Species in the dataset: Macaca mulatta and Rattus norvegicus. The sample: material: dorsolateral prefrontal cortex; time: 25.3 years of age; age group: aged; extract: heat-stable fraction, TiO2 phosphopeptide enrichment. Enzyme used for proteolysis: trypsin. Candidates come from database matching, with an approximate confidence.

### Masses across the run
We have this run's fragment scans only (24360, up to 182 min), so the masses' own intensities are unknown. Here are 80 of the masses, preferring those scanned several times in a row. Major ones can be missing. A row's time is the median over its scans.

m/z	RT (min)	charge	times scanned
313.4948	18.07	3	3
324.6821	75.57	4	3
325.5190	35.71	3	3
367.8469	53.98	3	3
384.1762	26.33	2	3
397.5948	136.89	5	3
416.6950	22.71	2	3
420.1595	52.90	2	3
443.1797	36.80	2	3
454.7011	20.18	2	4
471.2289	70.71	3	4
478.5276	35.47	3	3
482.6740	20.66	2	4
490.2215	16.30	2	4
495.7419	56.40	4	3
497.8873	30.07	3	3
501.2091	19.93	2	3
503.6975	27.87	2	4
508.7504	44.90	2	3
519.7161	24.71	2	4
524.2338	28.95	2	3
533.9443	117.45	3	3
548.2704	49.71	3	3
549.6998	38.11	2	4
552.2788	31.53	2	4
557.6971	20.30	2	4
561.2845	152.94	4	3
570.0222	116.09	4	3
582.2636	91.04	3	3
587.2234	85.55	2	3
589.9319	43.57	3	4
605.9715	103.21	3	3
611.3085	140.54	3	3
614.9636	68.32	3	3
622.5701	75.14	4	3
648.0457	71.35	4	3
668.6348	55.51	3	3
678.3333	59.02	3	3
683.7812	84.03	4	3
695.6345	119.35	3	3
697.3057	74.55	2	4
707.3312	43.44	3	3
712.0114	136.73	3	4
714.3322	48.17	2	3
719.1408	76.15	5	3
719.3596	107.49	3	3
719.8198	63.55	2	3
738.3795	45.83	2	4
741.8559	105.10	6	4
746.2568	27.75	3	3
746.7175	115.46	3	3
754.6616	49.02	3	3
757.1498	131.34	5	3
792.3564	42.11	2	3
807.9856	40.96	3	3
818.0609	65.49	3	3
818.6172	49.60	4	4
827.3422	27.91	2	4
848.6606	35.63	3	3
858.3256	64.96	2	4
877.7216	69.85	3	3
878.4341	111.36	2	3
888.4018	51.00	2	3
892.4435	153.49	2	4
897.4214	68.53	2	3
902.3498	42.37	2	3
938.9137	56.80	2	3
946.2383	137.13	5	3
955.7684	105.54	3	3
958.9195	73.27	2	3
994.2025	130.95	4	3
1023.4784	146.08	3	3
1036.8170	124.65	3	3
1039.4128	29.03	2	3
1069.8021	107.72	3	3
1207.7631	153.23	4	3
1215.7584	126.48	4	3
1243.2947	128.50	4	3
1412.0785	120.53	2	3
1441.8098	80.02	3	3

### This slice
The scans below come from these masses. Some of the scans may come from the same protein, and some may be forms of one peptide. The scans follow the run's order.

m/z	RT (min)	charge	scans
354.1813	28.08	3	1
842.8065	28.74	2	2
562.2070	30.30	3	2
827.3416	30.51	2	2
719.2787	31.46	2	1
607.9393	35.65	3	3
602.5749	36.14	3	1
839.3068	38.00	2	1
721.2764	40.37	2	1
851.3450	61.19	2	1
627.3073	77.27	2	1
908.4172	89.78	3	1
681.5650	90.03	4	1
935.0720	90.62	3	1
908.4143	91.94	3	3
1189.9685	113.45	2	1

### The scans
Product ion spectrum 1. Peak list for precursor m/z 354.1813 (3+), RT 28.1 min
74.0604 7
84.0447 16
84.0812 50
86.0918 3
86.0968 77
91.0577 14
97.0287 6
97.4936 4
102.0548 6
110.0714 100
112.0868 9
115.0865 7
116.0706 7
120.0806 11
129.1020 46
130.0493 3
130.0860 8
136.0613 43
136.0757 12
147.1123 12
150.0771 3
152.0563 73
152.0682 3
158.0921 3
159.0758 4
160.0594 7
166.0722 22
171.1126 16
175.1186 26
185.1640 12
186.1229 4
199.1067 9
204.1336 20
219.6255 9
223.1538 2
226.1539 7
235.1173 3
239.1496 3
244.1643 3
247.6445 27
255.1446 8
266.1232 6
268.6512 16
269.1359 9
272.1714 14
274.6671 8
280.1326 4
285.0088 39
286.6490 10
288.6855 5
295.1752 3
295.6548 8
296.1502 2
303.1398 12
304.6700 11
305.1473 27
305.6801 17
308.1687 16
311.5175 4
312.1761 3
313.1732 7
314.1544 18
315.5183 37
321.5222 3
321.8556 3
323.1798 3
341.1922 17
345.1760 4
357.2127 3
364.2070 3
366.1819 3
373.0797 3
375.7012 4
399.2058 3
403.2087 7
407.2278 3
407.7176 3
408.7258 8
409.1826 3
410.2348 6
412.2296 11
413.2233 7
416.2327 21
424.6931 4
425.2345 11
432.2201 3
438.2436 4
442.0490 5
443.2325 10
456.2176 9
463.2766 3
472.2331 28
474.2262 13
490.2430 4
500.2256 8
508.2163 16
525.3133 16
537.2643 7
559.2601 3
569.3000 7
Match: LVRSS(+79.97)PHGK, 0.80; or LVRS(+79.97)SPHGK, 0.15
Positional isomers that this scan does not fully resolve.
Annotated peaks under the best match: 147.1123: y1+, 74.0604: y1++, 204.1336: y2+, 341.1922: y3+, 438.2436: y4+, 219.6255: y4++, 424.6931: y7++, 474.2262: y8++, 129.1020: y1-H2O+, 130.0860: y1-NH3+, 186.1229: y2-H2O+, 323.1798: y3-H2O+, 375.7012: y7-H3PO4++, 425.2345: y8-H3PO4++, 525.3133: b5-H3PO4+, 303.1398: b5-H2O++, 408.7258: b8-H3PO4++, 185.1640: a2+, 321.5222: parent-H3PO4+++, 84.0812: immonium K-NH3, 86.0968: immonium L/I, 110.0714: immonium H, 112.0868: immonium R-NH3, 321.8556: parent-H3PO4+++ M+1

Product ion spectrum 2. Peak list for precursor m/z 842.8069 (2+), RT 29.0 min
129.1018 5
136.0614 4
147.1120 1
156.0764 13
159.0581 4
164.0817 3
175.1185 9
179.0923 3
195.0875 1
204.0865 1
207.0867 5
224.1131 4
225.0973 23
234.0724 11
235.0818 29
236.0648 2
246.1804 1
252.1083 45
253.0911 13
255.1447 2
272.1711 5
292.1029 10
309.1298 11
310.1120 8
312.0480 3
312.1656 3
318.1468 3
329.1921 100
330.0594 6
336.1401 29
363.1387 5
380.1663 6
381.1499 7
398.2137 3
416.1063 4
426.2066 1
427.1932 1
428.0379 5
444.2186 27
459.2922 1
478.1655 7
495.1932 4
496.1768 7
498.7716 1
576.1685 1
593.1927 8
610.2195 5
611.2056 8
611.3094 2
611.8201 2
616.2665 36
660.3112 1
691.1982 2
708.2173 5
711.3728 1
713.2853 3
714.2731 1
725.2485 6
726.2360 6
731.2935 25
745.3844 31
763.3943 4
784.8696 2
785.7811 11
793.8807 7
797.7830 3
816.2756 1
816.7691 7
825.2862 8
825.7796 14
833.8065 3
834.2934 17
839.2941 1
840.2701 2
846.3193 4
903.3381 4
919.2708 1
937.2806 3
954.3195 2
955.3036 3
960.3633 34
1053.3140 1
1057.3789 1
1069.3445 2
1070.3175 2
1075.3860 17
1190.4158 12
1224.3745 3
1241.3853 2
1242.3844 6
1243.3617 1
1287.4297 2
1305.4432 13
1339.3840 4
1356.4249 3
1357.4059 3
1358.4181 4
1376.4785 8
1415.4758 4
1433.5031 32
Match: NHGADDDGGDDGDDGPR, 0.99
Annotated peaks: 175.1185: y1+, 272.1711: y2+, 329.1921: y3+, 444.2186: y4+, 616.2665: y6+, 731.2935: y7+, 846.3193: y8+, 903.3381: y9+, 960.3633: y10+, 1075.3860: y11+, 1190.4158: y12+, 1305.4432: y13+, 1376.4785: y14+, 1433.5031: y15+, 785.7811: y16++, 252.1083: b2+, 309.1298: b3+, 380.1663: b4+, 495.1932: b5+, 610.2195: b6+, 725.2485: b7+, 839.2941: b9+, 954.3195: b10+, 1069.3445: b11+, 1241.3853: b13+, 1356.4249: b14+, 255.1447: y2-NH3+, 312.1656: y3-NH3+, 426.2066: y4-H2O+, 427.1932: y4-NH3+, 713.2853: y7-H2O+, 714.2731: y7-NH3+, 1057.3789: y11-H2O+, 1287.4297: y13-H2O+, 235.0818: b2-NH3+, 292.1029: b3-NH3+, 363.1387: b4-NH3+, 478.1655: b5-NH3+, 593.1927: b6-NH3+, 708.2173: b7-NH3+, 937.2806: b10-NH3+, 1224.3745: b13-NH3+, 1339.3840: b14-NH3+, 224.1131: a2+, 833.8065: parent-H2O++, 834.2934: parent-NH3++, 195.0875: int(HG), 381.1499: int(HGAD)

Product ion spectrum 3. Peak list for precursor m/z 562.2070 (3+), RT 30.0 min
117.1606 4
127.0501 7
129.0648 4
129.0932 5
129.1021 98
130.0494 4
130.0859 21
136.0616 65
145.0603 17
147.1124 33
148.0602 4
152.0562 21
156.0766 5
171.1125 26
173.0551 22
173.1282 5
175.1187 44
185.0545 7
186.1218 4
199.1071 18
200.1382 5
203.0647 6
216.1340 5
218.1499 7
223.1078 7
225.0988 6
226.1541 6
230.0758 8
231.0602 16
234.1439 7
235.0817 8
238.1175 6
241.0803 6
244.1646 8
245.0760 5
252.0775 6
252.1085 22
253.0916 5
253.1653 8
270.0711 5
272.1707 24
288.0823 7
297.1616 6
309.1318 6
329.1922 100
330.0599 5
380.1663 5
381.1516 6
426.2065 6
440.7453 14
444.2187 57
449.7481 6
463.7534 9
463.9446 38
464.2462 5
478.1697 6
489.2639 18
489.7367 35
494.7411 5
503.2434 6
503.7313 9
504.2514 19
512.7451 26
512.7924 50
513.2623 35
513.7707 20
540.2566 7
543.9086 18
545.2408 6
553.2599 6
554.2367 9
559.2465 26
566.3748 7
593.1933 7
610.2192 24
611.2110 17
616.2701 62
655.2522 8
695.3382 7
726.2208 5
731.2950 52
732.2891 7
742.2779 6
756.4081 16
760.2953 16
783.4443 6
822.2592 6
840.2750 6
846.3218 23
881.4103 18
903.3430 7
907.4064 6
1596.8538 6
Same neutral mass as scan 2, in a different charge state. Shared peaks include scan 2's y1+, y2+, y3+, y4+, y6+, y7+, y8+ and y9+.
Match: NHGADDDGGDDGDDGPR, 0.99
Annotated peaks: 175.1187: y1+, 272.1707: y2+, 329.1922: y3+, 444.2187: y4+, 559.2465: y5+, 616.2701: y6+, 731.2950: y7+, 846.3218: y8+, 903.3430: y9+, 252.1085: b2+, 309.1318: b3+, 380.1663: b4+, 610.2192: b6+, 426.2065: y4-H2O+, 235.0817: b2-NH3+, 478.1697: b5-NH3+, 593.1933: b6-NH3+, 822.2592: b9-NH3+, 230.0758: int(DGG), 288.0823: int(DDG), 381.1516: int(HGAD)

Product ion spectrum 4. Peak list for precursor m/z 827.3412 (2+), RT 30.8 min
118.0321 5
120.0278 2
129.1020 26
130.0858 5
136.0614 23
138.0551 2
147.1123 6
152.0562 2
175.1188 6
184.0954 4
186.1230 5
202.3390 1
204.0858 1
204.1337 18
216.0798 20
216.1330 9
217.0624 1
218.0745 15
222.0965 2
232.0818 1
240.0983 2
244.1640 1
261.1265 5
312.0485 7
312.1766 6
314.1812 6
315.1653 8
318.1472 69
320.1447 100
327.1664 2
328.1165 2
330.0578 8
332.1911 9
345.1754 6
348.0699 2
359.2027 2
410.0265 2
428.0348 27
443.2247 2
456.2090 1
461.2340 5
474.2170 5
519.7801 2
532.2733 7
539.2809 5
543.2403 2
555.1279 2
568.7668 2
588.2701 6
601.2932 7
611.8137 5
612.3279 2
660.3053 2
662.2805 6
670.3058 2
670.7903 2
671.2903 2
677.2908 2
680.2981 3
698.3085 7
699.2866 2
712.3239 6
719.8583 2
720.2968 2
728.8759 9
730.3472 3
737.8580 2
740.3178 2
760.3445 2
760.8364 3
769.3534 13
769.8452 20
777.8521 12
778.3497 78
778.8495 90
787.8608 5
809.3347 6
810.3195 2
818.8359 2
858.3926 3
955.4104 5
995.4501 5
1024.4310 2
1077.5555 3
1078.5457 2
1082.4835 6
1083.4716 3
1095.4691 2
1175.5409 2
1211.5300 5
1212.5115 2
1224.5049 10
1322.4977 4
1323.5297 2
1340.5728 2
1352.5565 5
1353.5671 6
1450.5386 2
Match: SKEESHEQS(+79.97)AEQGK, 0.99
Annotated peaks: 147.1123: y1+, 204.1337: y2+, 332.1911: y3+, 461.2340: y4+, 532.2733: y5+, 216.1330: b2+, 345.1754: b3+, 474.2170: b4+, 698.3085: b6+, 955.4104: b8+, 1322.4977: b11+, 1450.5386: b12+, 129.1020: y1-H2O+, 130.0858: y1-NH3+, 186.1230: y2-H2O+, 314.1812: y3-H2O+, 315.1653: y3-NH3+, 443.2247: y4-H2O+, 601.2932: y6-H3PO4+, 858.3926: y8-H3PO4+, 995.4501: y9-H3PO4+, 1082.4835: y10-H3PO4+, 1211.5300: y11-H3PO4+, 1340.5728: y12-H3PO4+, 670.7903: y12-H3PO4++, 327.1664: b3-H2O+, 456.2090: b4-H2O+, 543.2403: b5-H2O+, 680.2981: b6-H2O+, 809.3347: b7-H2O+, 810.3195: b7-NH3+, 1024.4310: b9-H3PO4+, 1095.4691: b10-H3PO4+, 1224.5049: b11-H3PO4+, 1352.5565: b12-H3PO4+, 778.3497: parent-H3PO4++, 818.8359: parent-NH3++, 671.2903: y12-H3PO4++ M+1, 778.8495: parent-H3PO4++ M+1, 1353.5671: b12-H3PO4+ M+1

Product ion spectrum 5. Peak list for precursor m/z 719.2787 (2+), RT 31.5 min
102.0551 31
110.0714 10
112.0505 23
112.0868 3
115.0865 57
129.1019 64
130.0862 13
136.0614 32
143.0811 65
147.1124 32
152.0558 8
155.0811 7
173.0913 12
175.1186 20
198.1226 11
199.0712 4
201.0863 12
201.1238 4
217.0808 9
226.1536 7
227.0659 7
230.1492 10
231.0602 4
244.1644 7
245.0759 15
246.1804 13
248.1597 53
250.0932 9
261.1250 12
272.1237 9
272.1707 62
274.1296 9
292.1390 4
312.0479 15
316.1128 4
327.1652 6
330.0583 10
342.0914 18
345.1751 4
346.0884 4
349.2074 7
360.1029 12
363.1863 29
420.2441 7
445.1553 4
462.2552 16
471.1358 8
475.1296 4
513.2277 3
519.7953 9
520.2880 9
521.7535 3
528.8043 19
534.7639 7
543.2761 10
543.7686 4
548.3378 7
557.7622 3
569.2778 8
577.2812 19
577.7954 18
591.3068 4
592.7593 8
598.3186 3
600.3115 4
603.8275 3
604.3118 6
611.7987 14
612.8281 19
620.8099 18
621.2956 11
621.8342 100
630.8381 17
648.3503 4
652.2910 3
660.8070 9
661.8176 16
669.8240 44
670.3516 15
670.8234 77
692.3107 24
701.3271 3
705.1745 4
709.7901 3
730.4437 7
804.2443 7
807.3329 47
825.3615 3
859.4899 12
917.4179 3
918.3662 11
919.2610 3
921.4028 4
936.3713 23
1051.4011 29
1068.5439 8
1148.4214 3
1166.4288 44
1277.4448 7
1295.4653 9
Match: AAEDDEDDDVDTK, 0.99
Annotated peaks: 147.1124: y1+, 248.1597: y2+, 363.1863: y3+, 462.2552: y4+, 577.2812: y5+, 692.3107: y6+, 807.3329: y7+, 936.3713: y8+, 1051.4011: y9+, 1166.4288: y10+, 1295.4653: y11+, 143.0811: b2+, 272.1237: b3+, 129.1019: y1-H2O+, 130.0862: y1-NH3+, 230.1492: y2-H2O+, 345.1751: y3-H2O+, 918.3662: y8-H2O+, 1148.4214: y10-H2O+, 115.0865: a2+, 316.1128: int(AED), 342.0914: int(EDD-H2O), 346.0884: int(DDD), 360.1029: int(EDD), 445.1553: int(DDDV), 475.1296: int(DDED), 102.0551: immonium E

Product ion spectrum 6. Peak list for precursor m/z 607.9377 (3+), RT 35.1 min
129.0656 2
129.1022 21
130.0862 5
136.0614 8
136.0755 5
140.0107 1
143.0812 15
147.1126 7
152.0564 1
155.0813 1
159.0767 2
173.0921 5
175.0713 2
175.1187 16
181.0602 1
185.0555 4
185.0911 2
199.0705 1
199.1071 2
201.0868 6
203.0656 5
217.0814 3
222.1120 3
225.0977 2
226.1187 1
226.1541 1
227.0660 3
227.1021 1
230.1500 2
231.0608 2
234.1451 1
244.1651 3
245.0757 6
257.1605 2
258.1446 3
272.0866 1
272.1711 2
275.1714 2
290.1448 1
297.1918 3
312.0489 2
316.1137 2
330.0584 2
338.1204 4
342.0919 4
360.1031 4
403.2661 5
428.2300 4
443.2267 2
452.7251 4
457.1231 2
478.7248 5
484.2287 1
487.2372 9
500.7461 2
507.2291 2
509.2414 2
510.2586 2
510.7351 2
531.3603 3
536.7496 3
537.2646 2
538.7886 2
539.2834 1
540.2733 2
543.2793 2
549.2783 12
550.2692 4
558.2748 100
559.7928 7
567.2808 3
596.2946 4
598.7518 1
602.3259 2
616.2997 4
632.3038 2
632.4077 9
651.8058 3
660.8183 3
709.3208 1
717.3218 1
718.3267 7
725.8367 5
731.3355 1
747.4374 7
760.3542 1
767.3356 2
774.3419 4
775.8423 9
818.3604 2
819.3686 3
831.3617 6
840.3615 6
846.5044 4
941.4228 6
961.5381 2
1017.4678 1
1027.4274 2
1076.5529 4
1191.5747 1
Against scan 5, this peptide measures about 384.25 Da heavier. Shared peaks include scan 5's b2+ and y1+. Moved by the same mass: scan 5's y2+ to 632.4077 (y5+ here), y3+ to 747.4374 (y6+ here), y4+ to 846.5044 (y7+ here), y5+ to 961.5381 (y8+ here), y6+ to 1076.5529 (y9+ here).
Match: AAEDDEDDDVDTKKQK, 0.99
Annotated peaks: 147.1126: y1+, 275.1714: y2+, 403.2661: y3+, 531.3603: y4+, 632.4077: y5+, 747.4374: y6+, 846.5044: y7+, 961.5381: y8+, 1076.5529: y9+, 538.7886: y9++, 1191.5747: y10+, 596.2946: y10++, 660.8183: y11++, 718.3267: y12++, 775.8423: y13++, 840.3615: y14++, 143.0812: b2+, 129.1022: y1-H2O+, 130.0862: y1-NH3+, 257.1605: y2-H2O+, 258.1446: y2-NH3+, 651.8058: y11-H2O++, 709.3208: y12-H2O++, 767.3356: y13-NH3++, 831.3617: y14-H2O++, 316.1137: int(AED), 342.0919: int(EDD-H2O), 360.1031: int(EDD)

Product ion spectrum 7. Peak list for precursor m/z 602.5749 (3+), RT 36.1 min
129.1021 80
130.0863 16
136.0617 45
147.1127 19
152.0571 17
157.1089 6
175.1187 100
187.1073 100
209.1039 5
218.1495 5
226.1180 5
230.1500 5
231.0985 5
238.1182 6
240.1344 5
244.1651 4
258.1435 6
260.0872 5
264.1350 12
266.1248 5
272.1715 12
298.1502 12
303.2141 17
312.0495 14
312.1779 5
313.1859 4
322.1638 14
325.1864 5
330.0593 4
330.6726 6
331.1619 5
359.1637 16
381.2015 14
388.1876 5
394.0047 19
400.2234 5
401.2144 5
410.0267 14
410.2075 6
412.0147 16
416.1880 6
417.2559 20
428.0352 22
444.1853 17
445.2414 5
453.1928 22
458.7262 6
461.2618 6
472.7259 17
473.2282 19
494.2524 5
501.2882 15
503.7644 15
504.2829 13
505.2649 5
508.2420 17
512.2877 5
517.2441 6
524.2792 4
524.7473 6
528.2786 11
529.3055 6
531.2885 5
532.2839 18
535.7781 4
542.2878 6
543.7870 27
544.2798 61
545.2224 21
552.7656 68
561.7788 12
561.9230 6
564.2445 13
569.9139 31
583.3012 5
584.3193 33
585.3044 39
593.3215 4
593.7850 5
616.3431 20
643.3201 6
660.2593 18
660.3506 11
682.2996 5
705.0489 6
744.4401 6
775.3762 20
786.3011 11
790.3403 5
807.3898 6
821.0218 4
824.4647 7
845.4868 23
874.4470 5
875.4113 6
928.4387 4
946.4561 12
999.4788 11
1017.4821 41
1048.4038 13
Match: RSDGEDGS(+79.97)FDQDNRK, 0.99
Annotated peaks: 147.1127: y1+, 303.2141: y2+, 417.2559: y3+, 532.2839: y4+, 660.3506: y5+, 330.6726: y5++, 775.3762: y6+, 388.1876: y6++, 359.1637: b3+, 416.1880: b4+, 545.2224: b5+, 660.2593: b6+, 129.1021: y1-H2O+, 130.0863: y1-NH3+, 400.2234: y3-NH3+, 643.3201: y5-NH3+, 322.1638: y5-NH3++, 524.7473: y9-H3PO4++, 786.3011: b8-H3PO4+, 1048.4038: b10-H3PO4+, 569.9139: parent-H3PO4+++

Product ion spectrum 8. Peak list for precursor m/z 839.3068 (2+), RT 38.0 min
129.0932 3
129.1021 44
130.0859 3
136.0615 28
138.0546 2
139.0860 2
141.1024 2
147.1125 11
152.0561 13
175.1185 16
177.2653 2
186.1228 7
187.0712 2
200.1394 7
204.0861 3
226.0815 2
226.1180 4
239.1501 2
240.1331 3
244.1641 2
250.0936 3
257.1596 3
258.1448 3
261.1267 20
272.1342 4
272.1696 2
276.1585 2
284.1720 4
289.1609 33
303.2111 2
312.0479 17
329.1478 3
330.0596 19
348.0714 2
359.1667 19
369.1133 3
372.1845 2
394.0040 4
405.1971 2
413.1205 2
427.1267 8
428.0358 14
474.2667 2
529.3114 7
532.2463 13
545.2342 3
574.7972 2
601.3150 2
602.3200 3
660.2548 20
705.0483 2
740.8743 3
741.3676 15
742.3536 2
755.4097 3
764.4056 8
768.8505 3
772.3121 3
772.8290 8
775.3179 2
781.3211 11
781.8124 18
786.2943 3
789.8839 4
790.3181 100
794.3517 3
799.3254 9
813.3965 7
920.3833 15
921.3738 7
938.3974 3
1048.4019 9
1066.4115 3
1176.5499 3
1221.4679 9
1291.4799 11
Compared with scan 7, the neutral mass is about 128.10 Da lighter. Recurring here: that scan's b3+, b5+ and b6+. Moved by the same mass: scan 7's y5+ to 532.2463 (y4+ here).
Match: RSDGEDGS(+79.97)FDQDNR, 0.90
Annotated peaks: 175.1185: y1+, 289.1609: y2+, 532.2463: y4+, 359.1667: b3+, 545.2342: b5+, 660.2548: b6+, 272.1342: y2-NH3+, 920.3833: y8-H3PO4+, 1221.4679: y11-H3PO4+, 786.2943: b8-H3PO4+, 1048.4019: b10-H3PO4+, 1291.4799: b12-H3PO4+, 790.3181: parent-H3PO4++

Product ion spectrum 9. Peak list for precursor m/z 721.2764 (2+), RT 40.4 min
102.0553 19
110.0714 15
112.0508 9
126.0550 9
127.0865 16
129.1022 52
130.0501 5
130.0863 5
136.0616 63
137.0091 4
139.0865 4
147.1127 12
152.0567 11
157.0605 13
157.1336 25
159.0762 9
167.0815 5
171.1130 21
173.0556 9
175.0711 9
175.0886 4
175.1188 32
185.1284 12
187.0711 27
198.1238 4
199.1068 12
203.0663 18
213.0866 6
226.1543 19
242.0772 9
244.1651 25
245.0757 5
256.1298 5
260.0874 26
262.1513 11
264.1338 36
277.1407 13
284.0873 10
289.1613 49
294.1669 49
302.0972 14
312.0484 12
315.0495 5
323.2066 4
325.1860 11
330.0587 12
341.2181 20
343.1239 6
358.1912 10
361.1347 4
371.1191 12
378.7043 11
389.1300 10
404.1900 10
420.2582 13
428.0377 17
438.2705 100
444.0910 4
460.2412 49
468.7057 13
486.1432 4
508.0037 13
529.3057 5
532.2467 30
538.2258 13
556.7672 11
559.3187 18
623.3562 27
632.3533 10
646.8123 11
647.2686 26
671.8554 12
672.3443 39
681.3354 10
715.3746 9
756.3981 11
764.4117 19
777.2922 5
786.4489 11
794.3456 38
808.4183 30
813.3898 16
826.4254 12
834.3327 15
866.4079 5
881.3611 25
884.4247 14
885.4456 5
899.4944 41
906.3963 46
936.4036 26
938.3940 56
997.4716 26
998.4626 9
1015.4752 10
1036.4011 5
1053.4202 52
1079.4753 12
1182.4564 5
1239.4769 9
Compared with scan 8, this peptide measures about 236.06 Da lighter. Shared peaks include scan 8's y1+, y2+ and y4+.
Match: SDGEDGSFDQDNR, 0.99
Annotated peaks: 175.1188: y1+, 289.1613: y2+, 404.1900: y3+, 532.2467: y4+, 647.2686: y5+, 794.3456: y6+, 938.3940: y8+, 1053.4202: y9+, 1182.4564: y10+, 1239.4769: y11+, 203.0663: b2+, 260.0874: b3+, 389.1300: b4+, 1036.4011: y9-NH3+, 242.0772: b3-H2O+, 371.1191: b4-H2O+, 486.1432: b5-H2O+, 175.0711: a2+, 361.1347: a4+, 284.0873: int(DGE-H2O), 302.0972: int(DGE), 102.0553: immonium E

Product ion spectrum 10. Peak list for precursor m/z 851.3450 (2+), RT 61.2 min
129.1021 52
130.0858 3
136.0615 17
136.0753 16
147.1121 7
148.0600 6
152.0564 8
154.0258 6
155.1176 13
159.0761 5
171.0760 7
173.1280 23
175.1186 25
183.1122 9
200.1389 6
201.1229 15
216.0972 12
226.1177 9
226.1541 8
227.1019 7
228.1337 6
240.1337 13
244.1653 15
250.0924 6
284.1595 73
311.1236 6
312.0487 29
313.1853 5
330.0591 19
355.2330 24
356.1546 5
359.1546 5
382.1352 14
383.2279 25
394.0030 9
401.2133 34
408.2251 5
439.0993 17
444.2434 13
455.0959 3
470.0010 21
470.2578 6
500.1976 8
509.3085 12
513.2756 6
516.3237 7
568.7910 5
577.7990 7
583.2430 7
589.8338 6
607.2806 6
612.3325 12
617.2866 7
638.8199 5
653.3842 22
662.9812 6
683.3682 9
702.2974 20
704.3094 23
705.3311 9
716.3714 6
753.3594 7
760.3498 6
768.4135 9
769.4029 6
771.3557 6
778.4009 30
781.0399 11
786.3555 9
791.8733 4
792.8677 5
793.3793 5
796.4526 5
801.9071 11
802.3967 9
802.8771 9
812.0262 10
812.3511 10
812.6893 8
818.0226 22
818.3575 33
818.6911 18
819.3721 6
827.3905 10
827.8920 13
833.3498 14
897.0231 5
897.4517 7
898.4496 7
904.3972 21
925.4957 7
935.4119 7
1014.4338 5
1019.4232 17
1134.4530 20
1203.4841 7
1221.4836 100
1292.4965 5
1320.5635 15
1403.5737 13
Match: SLT(+79.97)VSDDAESSEPER, 0.95
Annotated peaks: 175.1186: y1+, 401.2133: y3+, 617.2866: y5+, 904.3972: y8+, 1019.4232: y9+, 1134.4530: y10+, 1221.4836: y11+, 201.1229: b2+, 382.1352: b3+, 702.2974: y13-H3PO4++, 183.1122: b2-H2O+, 284.1595: b3-H3PO4+, 383.2279: b4-H3PO4+, 470.2578: b5-H3PO4+, 771.3557: b8-H3PO4+, 173.1280: a2+

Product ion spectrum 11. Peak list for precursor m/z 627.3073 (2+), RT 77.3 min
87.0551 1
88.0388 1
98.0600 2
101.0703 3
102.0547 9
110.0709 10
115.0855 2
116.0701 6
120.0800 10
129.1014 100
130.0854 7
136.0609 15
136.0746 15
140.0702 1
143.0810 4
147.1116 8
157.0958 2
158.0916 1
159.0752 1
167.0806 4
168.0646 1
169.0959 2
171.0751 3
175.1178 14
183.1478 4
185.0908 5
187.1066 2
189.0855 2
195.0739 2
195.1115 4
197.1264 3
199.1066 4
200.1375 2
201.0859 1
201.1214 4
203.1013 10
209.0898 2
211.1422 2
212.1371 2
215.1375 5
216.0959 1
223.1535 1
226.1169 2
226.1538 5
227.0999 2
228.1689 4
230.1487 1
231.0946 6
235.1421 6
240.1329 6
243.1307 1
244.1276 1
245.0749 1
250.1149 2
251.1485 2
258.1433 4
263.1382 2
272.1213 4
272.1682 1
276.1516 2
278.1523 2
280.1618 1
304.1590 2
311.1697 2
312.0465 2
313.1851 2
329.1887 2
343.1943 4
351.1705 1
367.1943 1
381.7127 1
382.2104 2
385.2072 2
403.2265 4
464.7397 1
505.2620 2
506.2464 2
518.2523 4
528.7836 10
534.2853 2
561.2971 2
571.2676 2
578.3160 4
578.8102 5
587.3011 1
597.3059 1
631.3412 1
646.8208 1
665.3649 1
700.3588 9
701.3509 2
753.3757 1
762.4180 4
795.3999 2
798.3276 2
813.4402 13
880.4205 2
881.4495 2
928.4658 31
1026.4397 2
Match: VKDIS(+79.97)IDVER, 0.90
Annotated peaks: 175.1178: y1+, 304.1590: y2+, 403.2265: y3+, 518.2523: y4+, 631.3412: y5+, 798.3276: y6+, 1026.4397: y8+, 228.1689: b2+, 343.1943: b3+, 158.0916: y1-NH3+, 700.3588: y6-H3PO4+, 813.4402: y7-H3PO4+, 928.4658: y8-H3PO4+, 464.7397: y8-H3PO4++, 528.7836: y9-H3PO4++, 211.1422: b2-NH3+, 578.3160: parent-H3PO4++, 88.0388: immonium D, 102.0547: immonium E

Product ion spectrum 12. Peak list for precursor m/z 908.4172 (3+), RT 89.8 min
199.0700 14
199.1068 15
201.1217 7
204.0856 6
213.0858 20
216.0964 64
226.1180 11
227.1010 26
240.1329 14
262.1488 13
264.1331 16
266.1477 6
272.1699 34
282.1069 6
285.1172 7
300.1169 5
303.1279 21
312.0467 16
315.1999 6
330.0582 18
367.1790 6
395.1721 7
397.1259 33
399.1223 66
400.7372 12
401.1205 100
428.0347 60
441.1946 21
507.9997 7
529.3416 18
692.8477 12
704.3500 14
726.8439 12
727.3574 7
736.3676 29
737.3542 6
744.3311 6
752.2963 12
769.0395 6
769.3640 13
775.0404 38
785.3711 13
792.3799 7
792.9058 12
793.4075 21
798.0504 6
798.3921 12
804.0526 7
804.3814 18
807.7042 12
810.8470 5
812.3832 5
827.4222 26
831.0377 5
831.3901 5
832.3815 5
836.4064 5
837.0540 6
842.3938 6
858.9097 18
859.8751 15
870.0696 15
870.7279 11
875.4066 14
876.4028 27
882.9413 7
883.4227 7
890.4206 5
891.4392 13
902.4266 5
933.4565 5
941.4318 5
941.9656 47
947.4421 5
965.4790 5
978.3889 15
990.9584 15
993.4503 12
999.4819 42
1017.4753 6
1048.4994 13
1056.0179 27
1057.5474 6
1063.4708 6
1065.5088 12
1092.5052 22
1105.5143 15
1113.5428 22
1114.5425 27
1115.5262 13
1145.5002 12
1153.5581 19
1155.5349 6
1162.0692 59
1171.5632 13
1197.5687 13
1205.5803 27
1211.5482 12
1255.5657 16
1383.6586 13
Match: TNSPDLDTQS(+79.97)LSHSSGTDRDLLQR, 0.90; or TNSPDLDTQSLS(+79.97)HSSGTDRDLLQR, 0.10
Positional isomers that this scan does not fully resolve.
Annotated peaks under the best match: 529.3416: y4+, 400.7372: y6++, 692.8477: y12++, 736.3676: y13++, 792.9058: y14++, 876.4028: y15++, 990.9584: y17++, 807.7042: y21+++, 216.0964: b2+, 303.1279: b3+, 727.3574: y13-H2O++, 827.4222: y15-H3PO4++, 891.4392: y16-H3PO4++, 941.9656: y17-H3PO4++, 999.4819: y18-H3PO4++, 1056.0179: y19-H3PO4++, 1113.5428: y20-H3PO4++, 1162.0692: y21-H3PO4++, 1205.5803: y22-H3PO4++, 199.0700: b2-NH3+, 285.1172: b3-H2O+, 282.1069: int(SPD-H2O), 300.1169: int(SPD), 441.1946: int(PDLD), 793.4075: y14++ M+1

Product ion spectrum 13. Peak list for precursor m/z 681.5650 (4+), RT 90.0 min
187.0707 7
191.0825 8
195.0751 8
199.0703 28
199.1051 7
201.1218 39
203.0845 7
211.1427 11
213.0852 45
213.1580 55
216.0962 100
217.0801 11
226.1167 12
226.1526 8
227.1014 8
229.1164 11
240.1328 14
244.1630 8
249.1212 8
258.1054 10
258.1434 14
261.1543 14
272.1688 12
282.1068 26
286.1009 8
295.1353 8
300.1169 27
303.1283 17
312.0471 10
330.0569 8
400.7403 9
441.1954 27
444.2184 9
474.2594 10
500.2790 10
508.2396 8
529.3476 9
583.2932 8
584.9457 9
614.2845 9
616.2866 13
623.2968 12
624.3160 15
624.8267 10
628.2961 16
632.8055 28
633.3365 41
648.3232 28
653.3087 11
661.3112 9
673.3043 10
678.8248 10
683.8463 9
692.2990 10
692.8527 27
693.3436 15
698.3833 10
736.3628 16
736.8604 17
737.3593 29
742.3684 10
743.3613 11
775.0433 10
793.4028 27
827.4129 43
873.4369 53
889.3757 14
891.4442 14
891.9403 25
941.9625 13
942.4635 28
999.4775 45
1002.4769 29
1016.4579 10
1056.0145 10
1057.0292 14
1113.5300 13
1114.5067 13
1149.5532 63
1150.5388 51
The same neutral mass as scan 12, in a different charge state and at about the same time. The peaks in common include that scan's b2+, b3+, y4+, y6++, y12++ and y13++.
Match: TNSPDLDTQS(+79.97)LSHSSGTDRDLLQR, 0.95
Annotated peaks: 529.3476: y4+, 400.7403: y6++, 624.3160: y11++, 692.8527: y12++, 736.3628: y13++, 216.0962: b2+, 303.1283: b3+, 628.2961: b6+, 683.8463: y12-H2O++, 827.4129: y15-H3PO4++, 891.4442: y16-H3PO4++, 941.9625: y17-H3PO4++, 999.4775: y18-H3PO4++, 1056.0145: y19-H3PO4++, 1113.5300: y20-H3PO4++, 199.0703: b2-NH3+, 286.1009: b3-NH3+, 282.1068: int(SPD-H2O), 300.1169: int(SPD), 441.1954: int(PDLD), 736.8604: y13++ M+1, 737.3593: y13++ M+2, 891.9403: y16-H3PO4++ M+1, 942.4635: y17-H3PO4++ M+1

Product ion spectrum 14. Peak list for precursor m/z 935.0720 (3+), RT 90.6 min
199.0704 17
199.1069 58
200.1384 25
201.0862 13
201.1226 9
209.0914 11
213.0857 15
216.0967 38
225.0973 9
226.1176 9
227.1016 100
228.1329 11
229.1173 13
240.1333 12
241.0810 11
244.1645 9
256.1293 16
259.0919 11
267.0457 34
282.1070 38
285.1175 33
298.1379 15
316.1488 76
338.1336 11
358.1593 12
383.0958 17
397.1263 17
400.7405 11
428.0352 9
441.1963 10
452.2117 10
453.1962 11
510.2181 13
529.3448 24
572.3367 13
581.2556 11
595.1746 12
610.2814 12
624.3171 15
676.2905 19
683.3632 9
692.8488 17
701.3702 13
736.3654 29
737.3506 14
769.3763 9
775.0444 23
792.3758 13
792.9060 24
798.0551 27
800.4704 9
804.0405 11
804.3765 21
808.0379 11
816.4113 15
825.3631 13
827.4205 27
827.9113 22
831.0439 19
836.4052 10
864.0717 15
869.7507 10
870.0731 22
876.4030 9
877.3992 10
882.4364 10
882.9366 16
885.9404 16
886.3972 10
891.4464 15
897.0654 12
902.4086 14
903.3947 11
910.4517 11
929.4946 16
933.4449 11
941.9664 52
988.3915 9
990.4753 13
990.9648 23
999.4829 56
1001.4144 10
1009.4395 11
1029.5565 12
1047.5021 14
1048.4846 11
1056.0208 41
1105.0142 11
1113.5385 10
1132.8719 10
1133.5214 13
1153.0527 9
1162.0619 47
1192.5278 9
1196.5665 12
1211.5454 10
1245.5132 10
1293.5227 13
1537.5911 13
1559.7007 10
Against scan 13, the neutral mass is about 79.96 Da heavier. The peaks in common include that scan's b2+, y4+, y6++, y11++, y12++ and y13++. Moved by the same mass: scan 13's b3+ to 383.0958.
Match: TNS(+79.97)PDLDTQS(+79.97)LSHSSGTDRDLLQR, 0.99
Annotated peaks: 529.3448: y4+, 800.4704: y6+, 400.7405: y6++, 624.3171: y11++, 692.8488: y12++, 736.3654: y13++, 792.9060: y14++, 876.4030: y15++, 990.9648: y17++, 1105.0142: y19++, 216.0967: b2+, 383.0958: b3+, 595.1746: b5+, 827.4205: y15-H3PO4++, 891.4464: y16-H3PO4++, 941.9664: y17-H3PO4++, 999.4829: y18-H3PO4++, 1056.0208: y19-H3PO4++, 1113.5385: y20-H3PO4++, 1162.0619: y21-H3PO4++, 199.0704: b2-NH3+, 285.1175: b3-H3PO4+, 610.2814: b6-H3PO4+, 902.4086: parent-H3PO4+++, 441.1963: int(PDLD)

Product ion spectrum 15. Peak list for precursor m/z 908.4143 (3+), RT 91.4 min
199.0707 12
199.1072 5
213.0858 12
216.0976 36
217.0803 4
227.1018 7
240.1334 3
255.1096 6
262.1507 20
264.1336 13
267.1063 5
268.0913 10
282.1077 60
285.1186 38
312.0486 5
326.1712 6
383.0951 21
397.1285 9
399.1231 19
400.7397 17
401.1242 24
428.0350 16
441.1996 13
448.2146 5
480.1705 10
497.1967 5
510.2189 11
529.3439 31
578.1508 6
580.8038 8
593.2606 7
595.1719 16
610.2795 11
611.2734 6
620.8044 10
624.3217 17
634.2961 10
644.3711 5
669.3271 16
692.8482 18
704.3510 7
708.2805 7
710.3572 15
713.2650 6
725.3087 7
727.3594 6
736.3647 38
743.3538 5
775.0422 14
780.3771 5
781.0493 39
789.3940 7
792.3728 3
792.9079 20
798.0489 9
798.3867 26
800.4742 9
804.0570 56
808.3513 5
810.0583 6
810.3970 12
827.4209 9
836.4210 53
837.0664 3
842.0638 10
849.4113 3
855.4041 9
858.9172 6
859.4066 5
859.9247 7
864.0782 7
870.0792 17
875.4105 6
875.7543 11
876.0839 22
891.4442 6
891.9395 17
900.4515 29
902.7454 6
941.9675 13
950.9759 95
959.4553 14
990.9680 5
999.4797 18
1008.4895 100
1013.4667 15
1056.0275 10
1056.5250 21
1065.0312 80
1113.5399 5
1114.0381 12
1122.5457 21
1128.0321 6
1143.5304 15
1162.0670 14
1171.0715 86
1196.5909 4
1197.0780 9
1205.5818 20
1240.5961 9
Same precursor as scan 12, but 2 min later. A modification may sit on another residue here, which would move the fragments between the two sites. Recurring here: scan 12's b2+, y4+, y6++, y12++, y13++ and y14++.
Match: TNS(+79.97)PDLDTQSLSHSSGTDRDLLQR, 0.99
Annotated peaks: 529.3439: y4+, 644.3711: y5+, 800.4742: y6+, 400.7397: y6++, 580.8038: y10++, 624.3217: y11++, 692.8482: y12++, 736.3647: y13++, 792.9079: y14++, 836.4210: y15++, 900.4515: y16++, 950.9759: y17++, 1008.4895: y18++, 1065.0312: y19++, 1122.5457: y20++, 1171.0715: y21++, 781.0493: y21+++, 216.0976: b2+, 383.0951: b3+, 595.1719: b5+, 727.3594: y13-H2O++, 827.4209: y15-H2O++, 891.4442: y16-H2O++, 891.9395: y16-NH3++, 941.9675: y17-H2O++, 999.4797: y18-H2O++, 1056.0275: y19-H2O++, 1113.5399: y20-H2O++, 1114.0381: y20-NH3++, 1162.0670: y21-H2O++, 1205.5818: y22-H3PO4++, 199.0707: b2-NH3+, 285.1186: b3-H3PO4+, 497.1967: b5-H3PO4+, 578.1508: b5-NH3+, 610.2795: b6-H3PO4+, 725.3087: b7-H3PO4+, 875.7543: parent-H3PO4+++, 902.7454: parent-NH3+++, 213.0858: int(PD), 217.0803: int(DT), 326.1712: int(PDL), 441.1996: int(PDLD), 876.0839: parent-H3PO4+++ M+1, 1056.5250: y19-H2O++ M+1

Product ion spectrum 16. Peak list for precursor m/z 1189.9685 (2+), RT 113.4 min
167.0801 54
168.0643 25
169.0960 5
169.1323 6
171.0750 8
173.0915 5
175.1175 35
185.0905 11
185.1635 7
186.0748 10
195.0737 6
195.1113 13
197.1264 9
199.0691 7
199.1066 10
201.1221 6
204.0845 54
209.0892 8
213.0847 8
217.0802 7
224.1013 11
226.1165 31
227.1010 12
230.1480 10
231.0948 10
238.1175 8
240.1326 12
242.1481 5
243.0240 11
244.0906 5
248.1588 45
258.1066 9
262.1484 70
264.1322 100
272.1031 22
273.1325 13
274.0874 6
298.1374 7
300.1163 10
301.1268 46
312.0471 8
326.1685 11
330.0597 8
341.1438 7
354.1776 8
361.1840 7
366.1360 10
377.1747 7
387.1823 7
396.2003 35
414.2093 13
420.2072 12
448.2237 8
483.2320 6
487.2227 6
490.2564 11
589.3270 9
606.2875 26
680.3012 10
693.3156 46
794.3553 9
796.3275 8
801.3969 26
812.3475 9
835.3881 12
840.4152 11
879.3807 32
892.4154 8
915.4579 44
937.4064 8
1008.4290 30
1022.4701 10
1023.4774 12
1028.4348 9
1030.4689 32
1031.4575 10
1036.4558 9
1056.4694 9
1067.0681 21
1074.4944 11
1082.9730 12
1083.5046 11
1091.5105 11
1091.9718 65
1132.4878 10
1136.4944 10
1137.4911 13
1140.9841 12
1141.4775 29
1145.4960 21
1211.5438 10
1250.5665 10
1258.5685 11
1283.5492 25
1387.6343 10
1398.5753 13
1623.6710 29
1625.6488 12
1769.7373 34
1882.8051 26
Match: HYLS(+79.97)S(+79.97)EDELDDNPDVLDSR, 0.90
Annotated peaks: 175.1175: y1+, 262.1484: y2+, 377.1747: y3+, 490.2564: y4+, 589.3270: y5+, 801.3969: y7+, 1030.4689: y9+, 1145.4960: y10+, 1258.5685: y11+, 301.1268: b2+, 414.2093: b3+, 396.2003: b3-H2O+, 483.2320: b4-H3PO4+, 273.1325: a2+

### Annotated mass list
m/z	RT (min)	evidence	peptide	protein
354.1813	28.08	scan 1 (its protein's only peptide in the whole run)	LVRSS(+79.97)PHGK (site uncertain)	CRKL (rests on one peptide)
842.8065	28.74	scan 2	NHGADDDGGDDGDDGPR	SPARCL1
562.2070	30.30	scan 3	NHGADDDGGDDGDDGPR	SPARCL1
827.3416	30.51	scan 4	SKEESHEQS(+79.97)AEQGK	SPARCL1
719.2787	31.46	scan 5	AAEDDEDDDVDTK	PTMA
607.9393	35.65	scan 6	AAEDDEDDDVDTKKQK	PTMA
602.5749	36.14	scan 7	RSDGEDGS(+79.97)FDQDNRK	ABLIM2
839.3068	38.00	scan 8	RSDGEDGS(+79.97)FDQDNR	ABLIM2
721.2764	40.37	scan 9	SDGEDGSFDQDNR	ABLIM2
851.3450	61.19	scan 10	SLT(+79.97)VSDDAESSEPER	BOD1L1
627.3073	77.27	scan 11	VKDIS(+79.97)IDVER	BOD1L1
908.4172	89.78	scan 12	TNSPDLDTQS(+79.97)LSHSSGTDRDLLQR (site uncertain)	ABLIM2
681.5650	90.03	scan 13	TNSPDLDTQS(+79.97)LSHSSGTDRDLLQR	ABLIM2
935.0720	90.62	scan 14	TNS(+79.97)PDLDTQS(+79.97)LSHSSGTDRDLLQR	ABLIM2
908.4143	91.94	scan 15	TNS(+79.97)PDLDTQSLSHSSGTDRDLLQR	ABLIM2
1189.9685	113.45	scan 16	HYLS(+79.97)S(+79.97)EDELDDNPDVLDSR	BOD1L1

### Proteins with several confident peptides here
- Scans 2, 3 and 4: 2 peptides of SPARC-like protein 1 (SPARCL1, F6R2E7). These scans cover residues 76-89 and 335-351 of its 673 residues.
- Scans 5 and 6: 2 peptides of Prothymosin alpha (PTMA, F7GZS2). These scans cover residues 91-106 of its 111 residues.
- Scans 7, 8, 9, 12, 13, 14 and 15: 4 peptides of Actin-binding LIM protein 2 (ABLIM2, H9G0T0). These scans cover residues 489-503 and 519-542 of its 617 residues.
- Scans 10, 11 and 16: 3 peptides of Biorientation of chromosomes in cell division 1 like 1 (BOD1L1, A0A1D5QXB9). These scans cover residues 1464-1473, 2773-2791 and 2951-2965 of its 3048 residues.